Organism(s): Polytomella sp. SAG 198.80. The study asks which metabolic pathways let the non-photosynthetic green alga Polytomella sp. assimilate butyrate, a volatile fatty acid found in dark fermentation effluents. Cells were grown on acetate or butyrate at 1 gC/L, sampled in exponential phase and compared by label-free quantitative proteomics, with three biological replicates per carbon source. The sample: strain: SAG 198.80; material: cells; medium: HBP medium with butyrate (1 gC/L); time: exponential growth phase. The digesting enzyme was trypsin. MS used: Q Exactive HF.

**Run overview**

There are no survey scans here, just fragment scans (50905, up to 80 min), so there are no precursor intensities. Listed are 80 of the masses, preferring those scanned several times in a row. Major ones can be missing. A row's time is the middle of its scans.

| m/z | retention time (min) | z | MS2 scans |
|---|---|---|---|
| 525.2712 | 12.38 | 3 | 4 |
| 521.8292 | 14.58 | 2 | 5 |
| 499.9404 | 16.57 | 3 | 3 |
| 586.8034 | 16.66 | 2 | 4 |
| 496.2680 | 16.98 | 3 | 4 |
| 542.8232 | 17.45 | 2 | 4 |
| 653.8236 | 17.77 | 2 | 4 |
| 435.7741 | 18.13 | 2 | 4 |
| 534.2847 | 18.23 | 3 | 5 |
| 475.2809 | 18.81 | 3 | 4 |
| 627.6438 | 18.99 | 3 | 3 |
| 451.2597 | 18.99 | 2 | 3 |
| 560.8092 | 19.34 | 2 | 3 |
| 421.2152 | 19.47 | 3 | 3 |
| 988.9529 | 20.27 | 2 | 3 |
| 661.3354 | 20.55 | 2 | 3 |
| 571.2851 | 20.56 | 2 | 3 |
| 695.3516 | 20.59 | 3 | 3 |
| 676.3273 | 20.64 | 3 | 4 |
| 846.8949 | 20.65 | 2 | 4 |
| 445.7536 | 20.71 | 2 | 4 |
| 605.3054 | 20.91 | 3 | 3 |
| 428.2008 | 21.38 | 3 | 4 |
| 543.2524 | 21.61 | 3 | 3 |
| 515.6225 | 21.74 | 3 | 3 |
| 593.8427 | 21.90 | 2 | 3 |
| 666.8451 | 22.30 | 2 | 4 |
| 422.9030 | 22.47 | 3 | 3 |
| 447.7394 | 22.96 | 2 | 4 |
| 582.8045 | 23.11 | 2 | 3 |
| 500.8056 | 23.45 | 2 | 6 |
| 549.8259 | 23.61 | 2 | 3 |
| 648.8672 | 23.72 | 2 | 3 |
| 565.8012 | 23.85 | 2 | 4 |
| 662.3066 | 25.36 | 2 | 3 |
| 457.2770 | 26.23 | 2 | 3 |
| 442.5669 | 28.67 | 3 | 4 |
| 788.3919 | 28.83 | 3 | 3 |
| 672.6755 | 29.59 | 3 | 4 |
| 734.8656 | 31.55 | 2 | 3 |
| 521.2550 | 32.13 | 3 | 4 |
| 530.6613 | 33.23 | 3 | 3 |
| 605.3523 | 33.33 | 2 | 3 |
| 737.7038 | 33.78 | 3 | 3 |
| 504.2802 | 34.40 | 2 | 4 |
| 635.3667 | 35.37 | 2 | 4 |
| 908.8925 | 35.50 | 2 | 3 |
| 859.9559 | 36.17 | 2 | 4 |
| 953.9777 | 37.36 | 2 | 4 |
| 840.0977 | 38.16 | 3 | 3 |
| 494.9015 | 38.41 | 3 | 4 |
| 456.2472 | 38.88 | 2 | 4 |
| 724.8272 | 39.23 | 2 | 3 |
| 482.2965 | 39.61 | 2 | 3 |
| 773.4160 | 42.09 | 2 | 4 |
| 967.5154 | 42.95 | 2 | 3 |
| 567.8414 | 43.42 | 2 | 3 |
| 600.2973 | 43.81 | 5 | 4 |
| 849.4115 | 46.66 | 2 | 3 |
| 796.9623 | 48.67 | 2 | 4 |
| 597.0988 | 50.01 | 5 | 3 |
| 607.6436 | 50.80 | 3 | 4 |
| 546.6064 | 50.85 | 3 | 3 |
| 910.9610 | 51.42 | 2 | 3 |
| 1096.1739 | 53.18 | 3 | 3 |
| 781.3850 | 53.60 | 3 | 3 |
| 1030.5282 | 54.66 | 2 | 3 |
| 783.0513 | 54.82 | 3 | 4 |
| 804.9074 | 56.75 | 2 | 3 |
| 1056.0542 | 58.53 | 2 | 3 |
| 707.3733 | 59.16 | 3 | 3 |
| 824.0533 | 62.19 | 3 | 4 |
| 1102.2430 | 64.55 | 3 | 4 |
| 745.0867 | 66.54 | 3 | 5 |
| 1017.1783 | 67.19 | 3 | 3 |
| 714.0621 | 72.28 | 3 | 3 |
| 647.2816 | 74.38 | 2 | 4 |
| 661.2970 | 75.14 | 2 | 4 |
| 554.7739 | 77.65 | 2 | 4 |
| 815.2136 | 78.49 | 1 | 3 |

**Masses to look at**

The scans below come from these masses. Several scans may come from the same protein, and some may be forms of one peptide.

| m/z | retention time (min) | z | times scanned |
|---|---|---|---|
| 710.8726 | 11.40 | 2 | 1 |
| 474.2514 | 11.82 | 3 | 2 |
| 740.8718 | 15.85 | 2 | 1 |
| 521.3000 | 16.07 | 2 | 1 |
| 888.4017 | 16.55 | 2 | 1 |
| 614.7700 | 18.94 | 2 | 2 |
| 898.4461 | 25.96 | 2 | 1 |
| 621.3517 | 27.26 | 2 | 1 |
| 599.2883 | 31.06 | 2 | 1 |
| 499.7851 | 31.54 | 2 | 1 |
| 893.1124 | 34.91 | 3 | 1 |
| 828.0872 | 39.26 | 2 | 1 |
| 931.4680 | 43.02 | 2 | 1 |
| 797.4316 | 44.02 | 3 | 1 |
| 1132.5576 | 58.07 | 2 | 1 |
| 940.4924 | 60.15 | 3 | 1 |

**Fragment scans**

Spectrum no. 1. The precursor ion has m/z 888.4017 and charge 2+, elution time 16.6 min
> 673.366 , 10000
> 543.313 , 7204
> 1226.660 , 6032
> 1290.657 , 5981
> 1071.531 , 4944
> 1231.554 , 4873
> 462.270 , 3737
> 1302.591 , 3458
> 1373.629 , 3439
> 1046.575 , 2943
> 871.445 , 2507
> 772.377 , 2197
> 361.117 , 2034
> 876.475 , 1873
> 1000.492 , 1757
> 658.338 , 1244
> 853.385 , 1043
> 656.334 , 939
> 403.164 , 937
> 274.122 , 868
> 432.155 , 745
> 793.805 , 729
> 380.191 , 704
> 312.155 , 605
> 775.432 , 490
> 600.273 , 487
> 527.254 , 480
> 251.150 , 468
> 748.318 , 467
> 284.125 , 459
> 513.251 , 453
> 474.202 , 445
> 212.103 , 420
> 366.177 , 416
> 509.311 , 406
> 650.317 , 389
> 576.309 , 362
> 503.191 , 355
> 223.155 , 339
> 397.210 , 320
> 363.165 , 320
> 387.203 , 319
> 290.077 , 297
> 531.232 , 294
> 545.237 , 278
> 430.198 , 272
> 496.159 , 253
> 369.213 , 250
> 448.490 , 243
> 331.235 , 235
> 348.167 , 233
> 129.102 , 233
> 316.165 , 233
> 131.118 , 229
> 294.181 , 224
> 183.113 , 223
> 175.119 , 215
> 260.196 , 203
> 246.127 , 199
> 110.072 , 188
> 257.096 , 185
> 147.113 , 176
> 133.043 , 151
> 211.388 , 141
Explained peaks: 147.11 is y_1, 260.20 is y_2, 331.24 is y_3, 543.31 is y_5, 658.34 is y_6, 772.38 is y_7, 871.45 is y_8, 1000.49 is y_9, 1071.53 is y_10, 1231.55 is y_11, 1302.59 is y_12, 1373.63 is y_13, 274.12 is b_2, 403.16 is b_3, 474.20 is b_4, 545.24 is b_5, 129.10 is y_1-H2O, 527.25 is y_10-H2O^2, 246.13 is a_2, 284.13 is int(PDA), 290.08 is int(C(+57.02)E), 361.12 is int(C(+57.02)EA), 397.21 is int(PDAI), 432.16 is int(C(+57.02)EAA), 133.04 is C(cam) immonium
Candidate sequences: {"LC(+57.02)EAAC(+57.02)AEVNDPDAIK": "very strong"}
From: Malonyl-CoA:ACP transacylase (MAT) domain-containing protein (PPAR00522_LOCUS7849, A0A6U0V705, Polytomella parva)

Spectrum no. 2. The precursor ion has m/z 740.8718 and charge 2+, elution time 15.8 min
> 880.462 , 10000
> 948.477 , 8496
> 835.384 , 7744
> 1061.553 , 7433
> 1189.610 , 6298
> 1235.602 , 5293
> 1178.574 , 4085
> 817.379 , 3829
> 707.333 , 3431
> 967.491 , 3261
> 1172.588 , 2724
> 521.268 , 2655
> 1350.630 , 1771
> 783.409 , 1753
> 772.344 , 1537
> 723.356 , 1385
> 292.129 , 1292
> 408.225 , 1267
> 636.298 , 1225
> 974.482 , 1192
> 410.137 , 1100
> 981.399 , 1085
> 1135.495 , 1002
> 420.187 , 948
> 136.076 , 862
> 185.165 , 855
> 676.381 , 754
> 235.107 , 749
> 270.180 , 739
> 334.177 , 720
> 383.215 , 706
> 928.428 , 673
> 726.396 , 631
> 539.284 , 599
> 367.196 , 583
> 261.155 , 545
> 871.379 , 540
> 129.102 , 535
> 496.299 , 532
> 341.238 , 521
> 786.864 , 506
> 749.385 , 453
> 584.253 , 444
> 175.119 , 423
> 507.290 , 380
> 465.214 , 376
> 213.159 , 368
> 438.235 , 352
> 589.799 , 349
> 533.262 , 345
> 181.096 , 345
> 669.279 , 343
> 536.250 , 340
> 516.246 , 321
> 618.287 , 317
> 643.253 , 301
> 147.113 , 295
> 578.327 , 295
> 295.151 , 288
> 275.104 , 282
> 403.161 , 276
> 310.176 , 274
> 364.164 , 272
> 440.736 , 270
Explained peaks: 175.12 is y_1, 521.27 is y_5, 636.30 is y_6, 707.33 is y_7, 835.38 is y_8, 948.48 is y_9, 1061.55 is y_10, 1189.61 is y_11, 292.13 is b_2, 420.19 is b_3, 533.26 is b_4, 618.29 is y_6-H2O, 817.38 is y_8-H2O, 1172.59 is y_11-NH3, 275.10 is b_2-NH3, 403.16 is b_3-NH3, 516.25 is b_4-NH3, 136.08 is Y immonium
Candidate sequences: {"YQQLLQADSTASR": "very strong"}
From: Suppressor of forked domain-containing protein (PPAR00522_LOCUS22301, A0A7S0VQJ0, Polytomella parva)

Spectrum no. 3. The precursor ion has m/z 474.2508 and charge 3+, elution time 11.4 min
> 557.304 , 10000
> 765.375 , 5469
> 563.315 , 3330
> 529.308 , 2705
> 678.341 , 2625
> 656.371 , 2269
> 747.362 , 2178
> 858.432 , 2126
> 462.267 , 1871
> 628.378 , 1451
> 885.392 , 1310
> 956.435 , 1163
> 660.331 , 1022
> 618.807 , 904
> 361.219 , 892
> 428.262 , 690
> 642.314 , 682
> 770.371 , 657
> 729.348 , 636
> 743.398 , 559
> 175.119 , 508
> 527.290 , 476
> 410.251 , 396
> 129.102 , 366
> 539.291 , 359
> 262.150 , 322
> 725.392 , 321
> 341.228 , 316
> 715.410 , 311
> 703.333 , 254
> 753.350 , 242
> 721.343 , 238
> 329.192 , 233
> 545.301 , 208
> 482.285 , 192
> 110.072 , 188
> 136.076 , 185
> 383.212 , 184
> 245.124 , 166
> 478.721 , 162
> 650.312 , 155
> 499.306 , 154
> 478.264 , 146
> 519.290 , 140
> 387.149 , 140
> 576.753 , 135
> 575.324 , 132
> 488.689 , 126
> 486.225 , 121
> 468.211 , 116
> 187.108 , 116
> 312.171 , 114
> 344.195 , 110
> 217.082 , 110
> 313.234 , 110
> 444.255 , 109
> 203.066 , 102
Explained peaks: 175.12 is y_1, 262.15 is y_2, 361.22 is y_3, 462.27 is y_4, 563.32 is y_5, 678.34 is y_6, 765.38 is y_7, 341.23 is b_3, 428.26 is b_4, 557.30 is b_5, 656.37 is b_6, 743.40 is b_7, 858.43 is b_8, 245.12 is y_2-NH3, 344.20 is y_3-NH3, 444.26 is y_4-H2O, 545.30 is y_5-H2O, 660.33 is y_6-H2O, 747.36 is y_7-H2O, 410.25 is b_4-H2O, 539.29 is b_5-H2O, 725.39 is b_7-H2O, 313.23 is a_3, 529.31 is a_5, 628.38 is a_6, 715.41 is a_7, 187.11 is int(VS), 203.07 is int(SD), 217.08 is int(SE)
Candidate sequences: {"RALSEVSDTTVSR": "very strong"}
From: Alpha-glucan water dikinase phosphohistidine-like domain-containing protein (PPAR00522_LOCUS11336, A0A7S0UXT4, Polytomella parva)

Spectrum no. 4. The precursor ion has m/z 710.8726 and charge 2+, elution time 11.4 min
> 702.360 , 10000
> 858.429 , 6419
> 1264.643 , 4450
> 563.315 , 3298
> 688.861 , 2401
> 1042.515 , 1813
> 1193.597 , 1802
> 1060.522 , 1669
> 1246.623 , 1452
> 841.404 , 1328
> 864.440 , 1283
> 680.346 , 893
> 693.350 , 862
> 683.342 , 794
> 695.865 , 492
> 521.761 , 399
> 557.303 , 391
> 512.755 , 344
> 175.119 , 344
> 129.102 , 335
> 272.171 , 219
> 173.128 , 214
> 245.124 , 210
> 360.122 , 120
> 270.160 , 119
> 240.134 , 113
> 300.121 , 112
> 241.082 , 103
The same neutral mass as scan 3, in a different charge state and at about the same time. The peaks in common include that scan's b_5, b_8, y_1 and y_5.
Explained peaks: 175.12 is y_1, 563.32 is y_5, 864.44 is y_8, 1193.60 is y_11, 1264.64 is y_12, 557.30 is b_5, 858.43 is b_8, 1060.52 is b_10, 1246.62 is b_12, 245.12 is y_2-NH3, 841.40 is b_8-NH3, 1042.52 is b_10-H2O, 521.76 is b_10-H2O^2, 702.36 is parent-NH3^2
Candidate sequences: {"RALSEVSDTTVSR": "very strong"}
From: Alpha-glucan water dikinase phosphohistidine-like domain-containing protein (PPAR00522_LOCUS11336, A0A7S0UXT4, Polytomella parva)

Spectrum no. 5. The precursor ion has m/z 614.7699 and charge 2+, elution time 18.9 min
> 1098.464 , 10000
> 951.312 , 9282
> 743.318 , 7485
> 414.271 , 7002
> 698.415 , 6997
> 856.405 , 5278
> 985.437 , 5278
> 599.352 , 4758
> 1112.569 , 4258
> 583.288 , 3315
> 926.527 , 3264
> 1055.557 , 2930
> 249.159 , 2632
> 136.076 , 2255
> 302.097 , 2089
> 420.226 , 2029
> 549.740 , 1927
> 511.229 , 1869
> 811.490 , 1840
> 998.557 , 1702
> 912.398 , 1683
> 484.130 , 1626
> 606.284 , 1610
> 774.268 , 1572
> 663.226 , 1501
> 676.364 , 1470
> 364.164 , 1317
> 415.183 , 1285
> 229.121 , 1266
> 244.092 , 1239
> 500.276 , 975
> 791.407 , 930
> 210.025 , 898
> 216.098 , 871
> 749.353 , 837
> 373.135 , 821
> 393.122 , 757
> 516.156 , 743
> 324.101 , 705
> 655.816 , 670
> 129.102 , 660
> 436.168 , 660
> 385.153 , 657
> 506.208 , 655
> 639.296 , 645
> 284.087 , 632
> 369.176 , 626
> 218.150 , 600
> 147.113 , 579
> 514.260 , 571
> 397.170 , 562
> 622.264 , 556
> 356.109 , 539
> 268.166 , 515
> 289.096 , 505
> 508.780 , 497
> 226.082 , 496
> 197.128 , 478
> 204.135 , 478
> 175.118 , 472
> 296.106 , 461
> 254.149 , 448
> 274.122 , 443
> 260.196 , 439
Explained peaks: 147.11 is y_1, 260.20 is y_2, 420.23 is y_3, 583.29 is y_4, 743.32 is y_5, 856.41 is y_6, 985.44 is y_7, 244.09 is b_2, 373.14 is b_3, 129.10 is y_1-H2O, 226.08 is b_2-H2O, 356.11 is b_3-NH3, 216.10 is a_2, 484.13 is int(C(+57.02)YC(+57.02)), 136.08 is Y immonium
Candidate sequences: {"NEEIC(+57.02)YC(+57.02)LK": "very strong"}
From: Alpha-glucan water dikinase phosphohistidine-like domain-containing protein (PPAR00522_LOCUS11336, A0A7S0UXT4, Polytomella parva)

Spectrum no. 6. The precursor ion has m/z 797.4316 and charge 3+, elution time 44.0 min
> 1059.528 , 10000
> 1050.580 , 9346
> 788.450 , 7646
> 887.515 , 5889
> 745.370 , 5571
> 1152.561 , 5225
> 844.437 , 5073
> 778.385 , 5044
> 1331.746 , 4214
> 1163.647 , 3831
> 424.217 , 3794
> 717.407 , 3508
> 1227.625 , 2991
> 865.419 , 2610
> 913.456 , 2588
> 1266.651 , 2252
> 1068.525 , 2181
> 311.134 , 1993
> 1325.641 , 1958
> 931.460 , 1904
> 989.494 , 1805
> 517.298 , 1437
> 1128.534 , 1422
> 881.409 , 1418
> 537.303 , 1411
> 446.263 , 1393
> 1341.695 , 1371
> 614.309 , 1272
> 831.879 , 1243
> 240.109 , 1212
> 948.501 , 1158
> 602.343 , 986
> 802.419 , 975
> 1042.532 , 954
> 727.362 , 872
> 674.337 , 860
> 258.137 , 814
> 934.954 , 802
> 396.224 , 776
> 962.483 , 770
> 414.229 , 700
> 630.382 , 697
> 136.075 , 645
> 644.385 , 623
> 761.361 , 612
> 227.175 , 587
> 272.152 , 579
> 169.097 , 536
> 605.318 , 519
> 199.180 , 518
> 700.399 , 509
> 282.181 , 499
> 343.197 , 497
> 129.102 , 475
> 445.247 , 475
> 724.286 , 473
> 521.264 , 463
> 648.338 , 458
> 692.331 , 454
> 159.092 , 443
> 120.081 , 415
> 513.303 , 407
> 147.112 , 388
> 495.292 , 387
Explained peaks: 147.11 is y_1, 446.26 is y_4, 517.30 is y_5, 630.38 is y_6, 717.41 is y_7, 788.45 is y_8, 887.52 is y_9, 1050.58 is y_10, 1163.65 is y_11, 1331.75 is y_13, 674.34 is b_6, 745.37 is b_7, 844.44 is b_8, 931.46 is b_9, 1059.53 is b_10, 1227.63 is b_12, 614.31 is b_12^2, 129.10 is y_1-H2O, 700.40 is y_7-NH3, 727.36 is b_7-H2O, 913.46 is b_9-H2O, 521.26 is b_10-H2O^2, 605.32 is b_12-H2O^2, 169.10 is int(PA), 282.18 is int(PAI), 343.20 is int(ASLA), 445.25 is int(PAIY), 136.08 is Y immonium
Candidate sequences: {"KELDSTAVSQPAIYVASLAAVEK": "very strong"}
From: Malonyl-CoA:ACP transacylase (MAT) domain-containing protein (PPAR00522_LOCUS7849, A0A6U0V705, Polytomella parva)

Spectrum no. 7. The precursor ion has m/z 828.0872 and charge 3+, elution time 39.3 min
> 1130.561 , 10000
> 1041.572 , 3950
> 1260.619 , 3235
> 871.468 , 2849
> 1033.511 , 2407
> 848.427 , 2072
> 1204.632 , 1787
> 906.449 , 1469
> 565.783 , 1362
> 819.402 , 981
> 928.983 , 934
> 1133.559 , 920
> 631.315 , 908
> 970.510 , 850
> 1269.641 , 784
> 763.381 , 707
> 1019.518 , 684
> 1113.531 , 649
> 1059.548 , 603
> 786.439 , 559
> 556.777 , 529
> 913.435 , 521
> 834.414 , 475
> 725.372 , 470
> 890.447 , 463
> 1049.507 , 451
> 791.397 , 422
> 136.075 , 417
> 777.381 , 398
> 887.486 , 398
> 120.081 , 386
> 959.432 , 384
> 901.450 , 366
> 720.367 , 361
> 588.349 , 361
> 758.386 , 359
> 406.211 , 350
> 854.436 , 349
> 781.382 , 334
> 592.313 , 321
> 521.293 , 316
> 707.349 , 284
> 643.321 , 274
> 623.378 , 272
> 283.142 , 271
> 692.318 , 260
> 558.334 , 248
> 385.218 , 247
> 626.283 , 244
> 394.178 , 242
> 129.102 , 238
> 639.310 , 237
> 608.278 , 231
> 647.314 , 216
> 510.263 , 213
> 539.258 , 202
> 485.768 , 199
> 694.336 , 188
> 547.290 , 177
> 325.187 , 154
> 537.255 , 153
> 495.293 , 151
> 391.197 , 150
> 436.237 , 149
Explained peaks: 406.21 is y_4, 592.31 is y_6, 720.37 is y_7, 791.40 is y_8, 848.43 is y_9, 1033.51 is y_11, 1130.56 is y_12, 565.78 is y_12^2, 639.31 is y_13^2, 547.29 is b_5, 758.39 is b_7, 871.47 is b_8, 436.24 is b_8^2, 485.77 is b_9^2, 1041.57 is b_10, 521.29 is b_10^2, 1204.63 is b_11, 129.10 is y_1-H2O, 1113.53 is y_12-NH3, 556.78 is y_12-H2O^2, 1260.62 is y_13-NH3, 854.44 is b_8-NH3, 283.14 is int(PGQ), 325.19 is int(PNI), 495.29 is int(PNIVA), 539.26 is int(PGQGAQ), 120.08 is F immonium, 136.08 is Y immonium
Candidate sequences: {"FDGVKPNIVAYFPGQGAQSVGMAK as its M+1 isotope": "very strong"}
From: Malonyl-CoA:ACP transacylase (MAT) domain-containing protein (PPAR00522_LOCUS7849, A0A6U0V705, Polytomella parva)

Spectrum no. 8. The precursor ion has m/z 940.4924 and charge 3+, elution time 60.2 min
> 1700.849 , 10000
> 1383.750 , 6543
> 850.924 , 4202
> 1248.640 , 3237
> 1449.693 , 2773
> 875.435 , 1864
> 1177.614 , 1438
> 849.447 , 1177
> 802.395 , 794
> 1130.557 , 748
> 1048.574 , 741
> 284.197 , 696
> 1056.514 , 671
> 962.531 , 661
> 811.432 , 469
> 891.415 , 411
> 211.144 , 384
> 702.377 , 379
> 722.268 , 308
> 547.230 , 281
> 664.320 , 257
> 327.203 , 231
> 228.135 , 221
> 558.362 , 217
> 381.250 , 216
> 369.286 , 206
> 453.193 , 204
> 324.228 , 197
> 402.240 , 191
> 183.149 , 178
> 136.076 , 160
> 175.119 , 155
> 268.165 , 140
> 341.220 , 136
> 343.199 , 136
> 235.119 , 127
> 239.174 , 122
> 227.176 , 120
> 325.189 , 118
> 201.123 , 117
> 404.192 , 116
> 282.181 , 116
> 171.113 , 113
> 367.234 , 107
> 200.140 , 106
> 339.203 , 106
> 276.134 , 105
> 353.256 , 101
Explained peaks: 175.12 is y_1, 702.38 is y_6, 849.45 is y_7, 962.53 is y_8, 1177.61 is y_10, 802.40 is y_13^2, 1700.85 is y_14, 850.92 is y_14^2, 1130.56 is y_20^2, 171.11 is b_2, 284.20 is b_3, 1449.69 is y_12-NH3, 227.18 is int(LL), 235.12 is int(PH), 276.13 is int(AFG), 404.19 is int(GQAF), 136.08 is Y immonium
Candidate sequences: {"IGLLYGQAFGVPHW(+31.99)ASQLFAEEVVR": "weak"}
From: Alpha-glucan water dikinase phosphohistidine-like domain-containing protein (PPAR00522_LOCUS11336, A0A7S0UXT4, Polytomella parva), if the peptide is right

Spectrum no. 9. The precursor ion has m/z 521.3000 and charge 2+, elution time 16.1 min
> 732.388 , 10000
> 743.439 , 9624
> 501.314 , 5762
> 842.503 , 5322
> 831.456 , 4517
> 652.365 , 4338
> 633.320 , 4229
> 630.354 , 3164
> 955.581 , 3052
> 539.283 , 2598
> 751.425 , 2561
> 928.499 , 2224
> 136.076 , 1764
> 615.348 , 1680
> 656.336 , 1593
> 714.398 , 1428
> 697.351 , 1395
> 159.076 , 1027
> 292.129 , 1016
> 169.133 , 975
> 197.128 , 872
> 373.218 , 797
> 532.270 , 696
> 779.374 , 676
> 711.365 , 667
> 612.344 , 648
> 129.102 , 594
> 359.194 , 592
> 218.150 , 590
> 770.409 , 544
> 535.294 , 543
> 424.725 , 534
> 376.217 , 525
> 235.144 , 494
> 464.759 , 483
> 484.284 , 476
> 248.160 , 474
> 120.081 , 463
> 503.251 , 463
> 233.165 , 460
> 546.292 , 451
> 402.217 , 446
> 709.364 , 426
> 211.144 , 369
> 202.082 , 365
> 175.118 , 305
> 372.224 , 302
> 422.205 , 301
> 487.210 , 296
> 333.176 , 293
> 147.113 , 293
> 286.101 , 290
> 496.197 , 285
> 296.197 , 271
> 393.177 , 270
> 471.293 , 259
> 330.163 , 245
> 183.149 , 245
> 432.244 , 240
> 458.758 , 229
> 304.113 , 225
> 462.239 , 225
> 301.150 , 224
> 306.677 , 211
Explained peaks: 147.11 is y_1, 218.15 is y_2, 333.18 is y_3, 432.24 is y_4, 546.29 is y_5, 633.32 is y_6, 732.39 is y_7, 831.46 is y_8, 464.76 is y_9^2, 211.14 is b_2, 129.10 is y_1-H2O, 183.15 is a_2, 296.20 is int(PVV), 301.15 is int(VSN)
Candidate sequences: {"IPVVSNVDAK": "very strong"}
From: Malonyl-CoA:ACP transacylase (MAT) domain-containing protein (PPAR00522_LOCUS7849, A0A6U0V705, Polytomella parva)

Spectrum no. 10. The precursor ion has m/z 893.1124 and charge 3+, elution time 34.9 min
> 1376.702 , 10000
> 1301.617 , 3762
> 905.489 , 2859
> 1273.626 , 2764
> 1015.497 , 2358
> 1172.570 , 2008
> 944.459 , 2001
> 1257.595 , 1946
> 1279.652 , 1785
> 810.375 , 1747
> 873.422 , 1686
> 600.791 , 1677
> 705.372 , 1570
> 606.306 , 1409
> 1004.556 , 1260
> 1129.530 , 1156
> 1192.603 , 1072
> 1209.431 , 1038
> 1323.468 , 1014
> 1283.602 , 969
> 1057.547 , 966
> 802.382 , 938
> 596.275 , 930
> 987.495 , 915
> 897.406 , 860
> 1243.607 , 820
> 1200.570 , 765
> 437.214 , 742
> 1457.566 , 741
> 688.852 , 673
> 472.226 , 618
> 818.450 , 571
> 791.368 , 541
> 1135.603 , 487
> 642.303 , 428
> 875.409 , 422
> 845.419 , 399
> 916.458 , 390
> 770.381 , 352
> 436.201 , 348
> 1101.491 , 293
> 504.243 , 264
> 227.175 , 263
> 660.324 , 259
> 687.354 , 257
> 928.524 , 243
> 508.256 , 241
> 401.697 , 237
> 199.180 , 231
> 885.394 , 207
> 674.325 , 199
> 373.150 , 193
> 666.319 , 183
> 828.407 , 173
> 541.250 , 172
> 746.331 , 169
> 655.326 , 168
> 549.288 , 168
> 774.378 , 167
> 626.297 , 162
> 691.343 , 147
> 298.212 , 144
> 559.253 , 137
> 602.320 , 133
Explained peaks: 436.20 is y_4, 549.29 is y_5, 606.31 is y_6, 705.37 is y_7, 818.45 is y_8, 905.49 is y_9, 1004.56 is y_10, 1135.60 is y_11, 1192.60 is y_12, 1279.65 is y_13, 1376.70 is y_14, 688.85 is y_14^2, 674.33 is b_6, 802.38 is b_7, 401.70 is b_7^2, 873.42 is b_8, 437.21 is b_8^2, 944.46 is b_9, 1015.50 is b_10, 508.26 is b_10^2, 1129.53 is b_11, 1200.57 is b_12, 600.79 is b_12^2, 1301.62 is b_13, 1273.63 is y_26-H2O^2, 1283.60 is b_13-H2O, 642.30 is b_13-H2O^2, 1257.60 is b_26-NH3^2, 916.46 is a_9, 987.50 is a_10, 1172.57 is a_12, 373.15 is int(PSGM), 559.25 is int(PSGMVS)
Candidate sequences: {"IRGESMQAAANATPSGMVSIVGLDSSK": "very strong"}
From: Malonyl-CoA:ACP transacylase (MAT) domain-containing protein (PPAR00522_LOCUS7849, A0A6U0V705, Polytomella parva)

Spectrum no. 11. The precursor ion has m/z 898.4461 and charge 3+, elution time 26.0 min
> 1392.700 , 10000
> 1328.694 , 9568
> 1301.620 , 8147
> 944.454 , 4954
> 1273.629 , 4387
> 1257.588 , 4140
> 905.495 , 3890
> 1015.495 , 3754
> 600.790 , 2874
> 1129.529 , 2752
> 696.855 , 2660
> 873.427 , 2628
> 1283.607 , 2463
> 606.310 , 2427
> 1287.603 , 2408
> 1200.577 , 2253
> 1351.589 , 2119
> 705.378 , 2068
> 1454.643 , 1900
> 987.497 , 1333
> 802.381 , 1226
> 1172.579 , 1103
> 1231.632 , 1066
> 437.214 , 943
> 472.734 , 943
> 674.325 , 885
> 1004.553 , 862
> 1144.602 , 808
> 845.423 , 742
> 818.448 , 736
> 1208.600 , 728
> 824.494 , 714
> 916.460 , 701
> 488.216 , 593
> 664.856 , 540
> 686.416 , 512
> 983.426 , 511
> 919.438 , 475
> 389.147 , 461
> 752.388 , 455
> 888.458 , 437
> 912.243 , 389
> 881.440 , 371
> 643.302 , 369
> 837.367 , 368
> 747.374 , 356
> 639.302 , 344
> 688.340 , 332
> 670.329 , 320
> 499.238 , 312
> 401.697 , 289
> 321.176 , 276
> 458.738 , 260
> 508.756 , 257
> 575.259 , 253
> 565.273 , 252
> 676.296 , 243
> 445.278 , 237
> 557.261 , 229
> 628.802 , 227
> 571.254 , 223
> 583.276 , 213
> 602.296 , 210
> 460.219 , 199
Compared with scan 10, the neutral mass is about 16.00 Da heavier. Shared peaks include scan 10's b_12, b_12^2, b_13, y_6, y_7, y_8, y_9 and y_10. Moved by the same mass, divided by the ion's charge: scan 10's y_12 to 1208.60, y_14 to 1392.70, y_14^2 to 696.86.
Explained peaks: 321.18 is y_3, 606.31 is y_6, 705.38 is y_7, 818.45 is y_8, 905.50 is y_9, 1004.55 is y_10, 1208.60 is y_12, 1392.70 is y_14, 696.86 is y_14^2, 747.37 is y_15^2, 674.33 is b_6, 802.38 is b_7, 401.70 is b_7^2, 873.43 is b_8, 437.21 is b_8^2, 944.45 is b_9, 472.73 is b_9^2, 1015.50 is b_10, 1129.53 is b_11, 565.27 is b_11^2, 1200.58 is b_12, 600.79 is b_12^2, 1301.62 is b_13, 688.34 is y_7-NH3, 888.46 is y_9-NH3, 1328.69 is y_14-CH4SO, 664.86 is y_14-CH4SO^2, 499.24 is b_10-H2O^2, 1283.61 is b_13-H2O, 845.42 is a_8, 916.46 is a_9, 987.50 is a_10, 1172.58 is a_12, 1273.63 is a_13, 389.15 is int(PSGM(+15.99)), 488.22 is int(PSGM(+15.99)V)
Candidate sequences: {"IRGESMQAAANATPSGM(+15.99)VSIVGLDSSK": "very strong"}
From: Malonyl-CoA:ACP transacylase (MAT) domain-containing protein (PPAR00522_LOCUS7849, A0A6U0V705, Polytomella parva)

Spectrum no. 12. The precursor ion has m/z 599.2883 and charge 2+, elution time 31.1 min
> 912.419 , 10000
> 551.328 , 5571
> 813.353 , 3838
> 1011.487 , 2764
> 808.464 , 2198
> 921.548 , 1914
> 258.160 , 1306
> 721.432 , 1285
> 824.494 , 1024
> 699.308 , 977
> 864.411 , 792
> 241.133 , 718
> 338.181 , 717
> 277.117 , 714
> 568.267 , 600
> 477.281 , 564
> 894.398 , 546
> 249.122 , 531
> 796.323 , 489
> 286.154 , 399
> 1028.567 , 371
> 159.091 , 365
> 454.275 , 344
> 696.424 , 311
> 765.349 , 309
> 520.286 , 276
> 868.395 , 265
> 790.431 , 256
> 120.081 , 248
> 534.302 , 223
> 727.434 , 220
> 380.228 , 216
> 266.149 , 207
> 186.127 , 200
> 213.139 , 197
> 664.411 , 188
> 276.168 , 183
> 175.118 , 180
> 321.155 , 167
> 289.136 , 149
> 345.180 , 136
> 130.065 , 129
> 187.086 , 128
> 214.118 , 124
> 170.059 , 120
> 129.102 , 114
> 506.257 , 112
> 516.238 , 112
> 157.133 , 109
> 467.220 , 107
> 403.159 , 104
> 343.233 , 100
Explained peaks: 175.12 is y_1, 338.18 is y_2, 467.22 is y_3, 568.27 is y_4, 699.31 is y_5, 813.35 is y_6, 912.42 is y_7, 1011.49 is y_8, 286.15 is b_2, 321.16 is y_2-NH3, 796.32 is y_6-NH3, 258.16 is a_2, 214.12 is int(VN), 159.09 is W immonium
Candidate sequences: {"WVVNMTEYR": "very strong"}
From: Alpha-glucan water dikinase phosphohistidine-like domain-containing protein (PPAR00522_LOCUS11336, A0A7S0UXT4, Polytomella parva)

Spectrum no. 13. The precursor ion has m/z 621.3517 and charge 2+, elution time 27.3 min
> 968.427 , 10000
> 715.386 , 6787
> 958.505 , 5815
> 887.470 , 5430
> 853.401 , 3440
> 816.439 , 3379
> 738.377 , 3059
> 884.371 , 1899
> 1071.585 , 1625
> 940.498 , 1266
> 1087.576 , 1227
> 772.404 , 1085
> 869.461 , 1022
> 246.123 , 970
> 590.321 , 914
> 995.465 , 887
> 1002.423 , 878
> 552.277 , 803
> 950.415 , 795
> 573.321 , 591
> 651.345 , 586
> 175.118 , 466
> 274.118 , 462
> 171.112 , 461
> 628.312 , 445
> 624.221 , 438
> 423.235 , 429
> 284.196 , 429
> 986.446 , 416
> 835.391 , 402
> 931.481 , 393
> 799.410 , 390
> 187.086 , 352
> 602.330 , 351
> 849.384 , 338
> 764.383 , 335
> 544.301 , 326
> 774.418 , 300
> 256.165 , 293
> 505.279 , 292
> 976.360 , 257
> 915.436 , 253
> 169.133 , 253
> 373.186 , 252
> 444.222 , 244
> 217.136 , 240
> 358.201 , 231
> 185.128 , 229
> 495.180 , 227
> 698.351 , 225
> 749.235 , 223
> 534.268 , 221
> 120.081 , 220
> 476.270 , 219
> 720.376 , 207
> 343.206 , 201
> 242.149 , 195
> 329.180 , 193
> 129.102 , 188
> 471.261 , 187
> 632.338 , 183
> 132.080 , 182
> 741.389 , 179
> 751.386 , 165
Explained peaks: 175.12 is y_1, 343.21 is y_3, 471.26 is y_4, 715.39 is y_6, 358.20 is y_6^2, 816.44 is y_7, 887.47 is y_8, 958.51 is y_9, 1071.59 is y_10, 171.11 is b_2, 284.20 is b_3, 698.35 is y_6-NH3, 799.41 is y_7-NH3, 869.46 is y_8-H2O, 940.50 is y_9-H2O, 185.13 is int(AL), 256.17 is int(ALA), 373.19 is int(PFQ), 444.22 is int(PFQA), 120.08 is F immonium
Candidate sequences: {"VALAATPFQAPR": "very strong"}
From: Malonyl-CoA:ACP transacylase (MAT) domain-containing protein (PPAR00522_LOCUS7849, A0A6U0V705, Polytomella parva)

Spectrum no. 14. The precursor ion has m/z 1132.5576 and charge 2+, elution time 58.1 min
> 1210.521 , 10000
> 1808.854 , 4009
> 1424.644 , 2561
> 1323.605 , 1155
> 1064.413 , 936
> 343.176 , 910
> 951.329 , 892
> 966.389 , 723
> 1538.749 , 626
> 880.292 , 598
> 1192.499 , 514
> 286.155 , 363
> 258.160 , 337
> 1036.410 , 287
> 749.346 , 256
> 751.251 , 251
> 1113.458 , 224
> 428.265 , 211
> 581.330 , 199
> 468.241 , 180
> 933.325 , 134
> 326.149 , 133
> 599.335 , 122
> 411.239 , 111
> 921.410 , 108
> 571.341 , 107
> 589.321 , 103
Explained peaks: 589.32 is y_5, 749.35 is y_6, 966.39 is y_8, 1113.46 is y_9, 1210.52 is y_10, 1323.61 is y_11, 1424.64 is y_12, 1808.85 is y_16, 286.16 is b_2, 343.18 is b_3, 1192.50 is y_10-H2O, 258.16 is a_2, 599.34 is int(PSSITL), 751.25 is int(PFGC(+57.02)C(+57.02)E)
Candidate sequences: {"WVGLPSSITLPFGC(+57.02)C(+57.02)EEALK": "very strong"}
From: Alpha-glucan water dikinase phosphohistidine-like domain-containing protein (PPAR00522_LOCUS11336, A0A7S0UXT4, Polytomella parva)

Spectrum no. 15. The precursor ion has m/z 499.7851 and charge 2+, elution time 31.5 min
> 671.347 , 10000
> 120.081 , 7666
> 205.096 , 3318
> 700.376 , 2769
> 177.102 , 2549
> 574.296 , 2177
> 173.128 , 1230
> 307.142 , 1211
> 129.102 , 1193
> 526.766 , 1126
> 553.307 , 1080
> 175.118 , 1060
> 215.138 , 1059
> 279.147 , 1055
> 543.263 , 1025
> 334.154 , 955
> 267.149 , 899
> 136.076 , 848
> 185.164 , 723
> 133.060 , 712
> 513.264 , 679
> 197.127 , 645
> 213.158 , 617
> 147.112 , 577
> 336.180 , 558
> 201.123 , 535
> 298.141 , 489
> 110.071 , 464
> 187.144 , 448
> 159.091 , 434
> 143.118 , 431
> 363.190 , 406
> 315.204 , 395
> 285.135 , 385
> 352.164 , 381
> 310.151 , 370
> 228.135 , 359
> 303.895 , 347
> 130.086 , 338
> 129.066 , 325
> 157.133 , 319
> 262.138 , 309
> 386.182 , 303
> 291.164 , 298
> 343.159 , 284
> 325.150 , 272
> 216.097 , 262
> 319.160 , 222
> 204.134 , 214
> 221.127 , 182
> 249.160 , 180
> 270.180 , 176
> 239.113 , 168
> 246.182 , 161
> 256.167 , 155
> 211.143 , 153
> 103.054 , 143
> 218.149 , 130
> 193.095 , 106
Explained peaks: 147.11 is y_1, 204.13 is y_2, 291.16 is y_3, 574.30 is y_5, 671.35 is y_6, 336.18 is y_6^2, 215.14 is b_2, 129.10 is y_1-H2O, 130.09 is y_1-NH3, 197.13 is b_2-H2O, 187.14 is a_2, 159.09 is W immonium
Candidate sequences: {"ITIPPWSGK": "very strong"}
From: Alpha-glucan water dikinase phosphohistidine-like domain-containing protein (PPAR00522_LOCUS11336, A0A7S0UXT4, Polytomella parva)

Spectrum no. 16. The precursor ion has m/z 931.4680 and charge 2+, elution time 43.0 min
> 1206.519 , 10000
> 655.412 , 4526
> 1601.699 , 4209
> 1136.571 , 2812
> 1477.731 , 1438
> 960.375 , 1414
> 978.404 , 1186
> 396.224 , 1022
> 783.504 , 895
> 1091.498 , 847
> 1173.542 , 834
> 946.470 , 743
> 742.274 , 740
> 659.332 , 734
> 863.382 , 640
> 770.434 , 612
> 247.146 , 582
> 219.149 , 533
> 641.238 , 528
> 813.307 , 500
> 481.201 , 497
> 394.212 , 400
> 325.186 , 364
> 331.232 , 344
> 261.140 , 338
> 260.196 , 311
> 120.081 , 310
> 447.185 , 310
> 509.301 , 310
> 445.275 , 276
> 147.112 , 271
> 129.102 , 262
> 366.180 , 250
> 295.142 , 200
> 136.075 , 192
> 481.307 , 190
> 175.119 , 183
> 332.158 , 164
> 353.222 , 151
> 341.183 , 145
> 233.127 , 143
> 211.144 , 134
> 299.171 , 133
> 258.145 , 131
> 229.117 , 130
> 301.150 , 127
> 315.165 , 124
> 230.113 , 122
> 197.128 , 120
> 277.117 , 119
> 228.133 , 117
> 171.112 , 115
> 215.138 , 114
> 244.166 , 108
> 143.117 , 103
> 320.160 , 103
Explained peaks: 147.11 is y_1, 260.20 is y_2, 331.23 is y_3, 445.28 is y_4, 655.41 is y_6, 770.43 is y_7, 247.15 is b_2, 394.21 is b_3, 863.38 is b_7, 978.40 is b_8, 1091.50 is b_9, 1206.52 is b_10, 129.10 is y_1-H2O, 219.15 is a_2, 211.14 is int(PL), 228.13 is int(LN), 229.12 is int(DL), 295.14 is int(FF), 299.17 is int(LNA), 320.16 is int(FAT), 325.19 is int(PLN), 366.18 is int(FFA), 396.22 is int(PLNA), 481.20 is int(HDLD), 120.08 is F immonium
Candidate sequences: {"VFFATC(+57.02)HDLDPLNAIK as its M+1 isotope": "very strong"}
From: Alpha-glucan water dikinase phosphohistidine-like domain-containing protein (PPAR00522_LOCUS11336, A0A7S0UXT4, Polytomella parva)

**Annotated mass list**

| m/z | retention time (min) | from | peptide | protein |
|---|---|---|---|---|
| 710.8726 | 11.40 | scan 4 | RALSEVSDTTVSR | Alpha-glucan water dikinase phosphohistidine-like domain-containing protein (A0A7S0UXT4) |
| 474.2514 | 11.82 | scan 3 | RALSEVSDTTVSR | Alpha-glucan water dikinase phosphohistidine-like domain-containing protein (A0A7S0UXT4) |
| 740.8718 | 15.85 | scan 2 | YQQLLQADSTASR | Suppressor of forked domain-containing protein (A0A7S0VQJ0) |
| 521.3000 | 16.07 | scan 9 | IPVVSNVDAK | Malonyl-CoA:ACP transacylase (MAT) domain-containing protein (A0A6U0V705) |
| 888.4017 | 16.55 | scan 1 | LC(+57.02)EAAC(+57.02)AEVNDPDAIK | Malonyl-CoA:ACP transacylase (MAT) domain-containing protein (A0A6U0V705) |
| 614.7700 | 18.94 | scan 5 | NEEIC(+57.02)YC(+57.02)LK | Alpha-glucan water dikinase phosphohistidine-like domain-containing protein (A0A7S0UXT4) |
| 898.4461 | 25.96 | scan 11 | IRGESMQAAANATPSGM(+15.99)VSIVGLDSSK | Malonyl-CoA:ACP transacylase (MAT) domain-containing protein (A0A6U0V705) |
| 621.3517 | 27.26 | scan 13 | VALAATPFQAPR | Malonyl-CoA:ACP transacylase (MAT) domain-containing protein (A0A6U0V705) |
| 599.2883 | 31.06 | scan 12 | WVVNMTEYR | Alpha-glucan water dikinase phosphohistidine-like domain-containing protein (A0A7S0UXT4) |
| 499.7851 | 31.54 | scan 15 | ITIPPWSGK | Alpha-glucan water dikinase phosphohistidine-like domain-containing protein (A0A7S0UXT4) |
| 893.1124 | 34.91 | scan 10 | IRGESMQAAANATPSGMVSIVGLDSSK | Malonyl-CoA:ACP transacylase (MAT) domain-containing protein (A0A6U0V705) |
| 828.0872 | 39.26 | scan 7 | FDGVKPNIVAYFPGQGAQSVGMAK as its M+1 isotope | Malonyl-CoA:ACP transacylase (MAT) domain-containing protein (A0A6U0V705) |
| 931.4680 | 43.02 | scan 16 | VFFATC(+57.02)HDLDPLNAIK as its M+1 isotope | Alpha-glucan water dikinase phosphohistidine-like domain-containing protein (A0A7S0UXT4) |
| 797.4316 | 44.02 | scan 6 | KELDSTAVSQPAIYVASLAAVEK | Malonyl-CoA:ACP transacylase (MAT) domain-containing protein (A0A6U0V705) |
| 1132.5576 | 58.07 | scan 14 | WVGLPSSITLPFGC(+57.02)C(+57.02)EEALK | Alpha-glucan water dikinase phosphohistidine-like domain-containing protein (A0A7S0UXT4) |
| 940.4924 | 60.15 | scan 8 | IGLLYGQAFGVPHW(+31.99)ASQLFAEEVVR (only a guess) | Alpha-glucan water dikinase phosphohistidine-like domain-containing protein (A0A7S0UXT4), if the peptide is right |

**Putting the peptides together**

- Scans 1, 6, 7, 9, 10, 11 and 13: 6 peptides of Malonyl-CoA:ACP transacylase (MAT) domain-containing protein (PPAR00522_LOCUS7849, A0A6U0V705, Polytomella parva). These scans cover residues 42-65, 99-121, 165-191, 195-210 and 267-288 of its 352 residues.
- Scans 3, 4, 5, 12, 14, 15 and 16: 6 peptides of Alpha-glucan water dikinase phosphohistidine-like domain-containing protein (PPAR00522_LOCUS11336, A0A7S0UXT4, Polytomella parva). These scans cover residues 31-39, 71-83, 209-224, 294-311 and 332-351 of its 396 residues. Scan 8 may belong here too.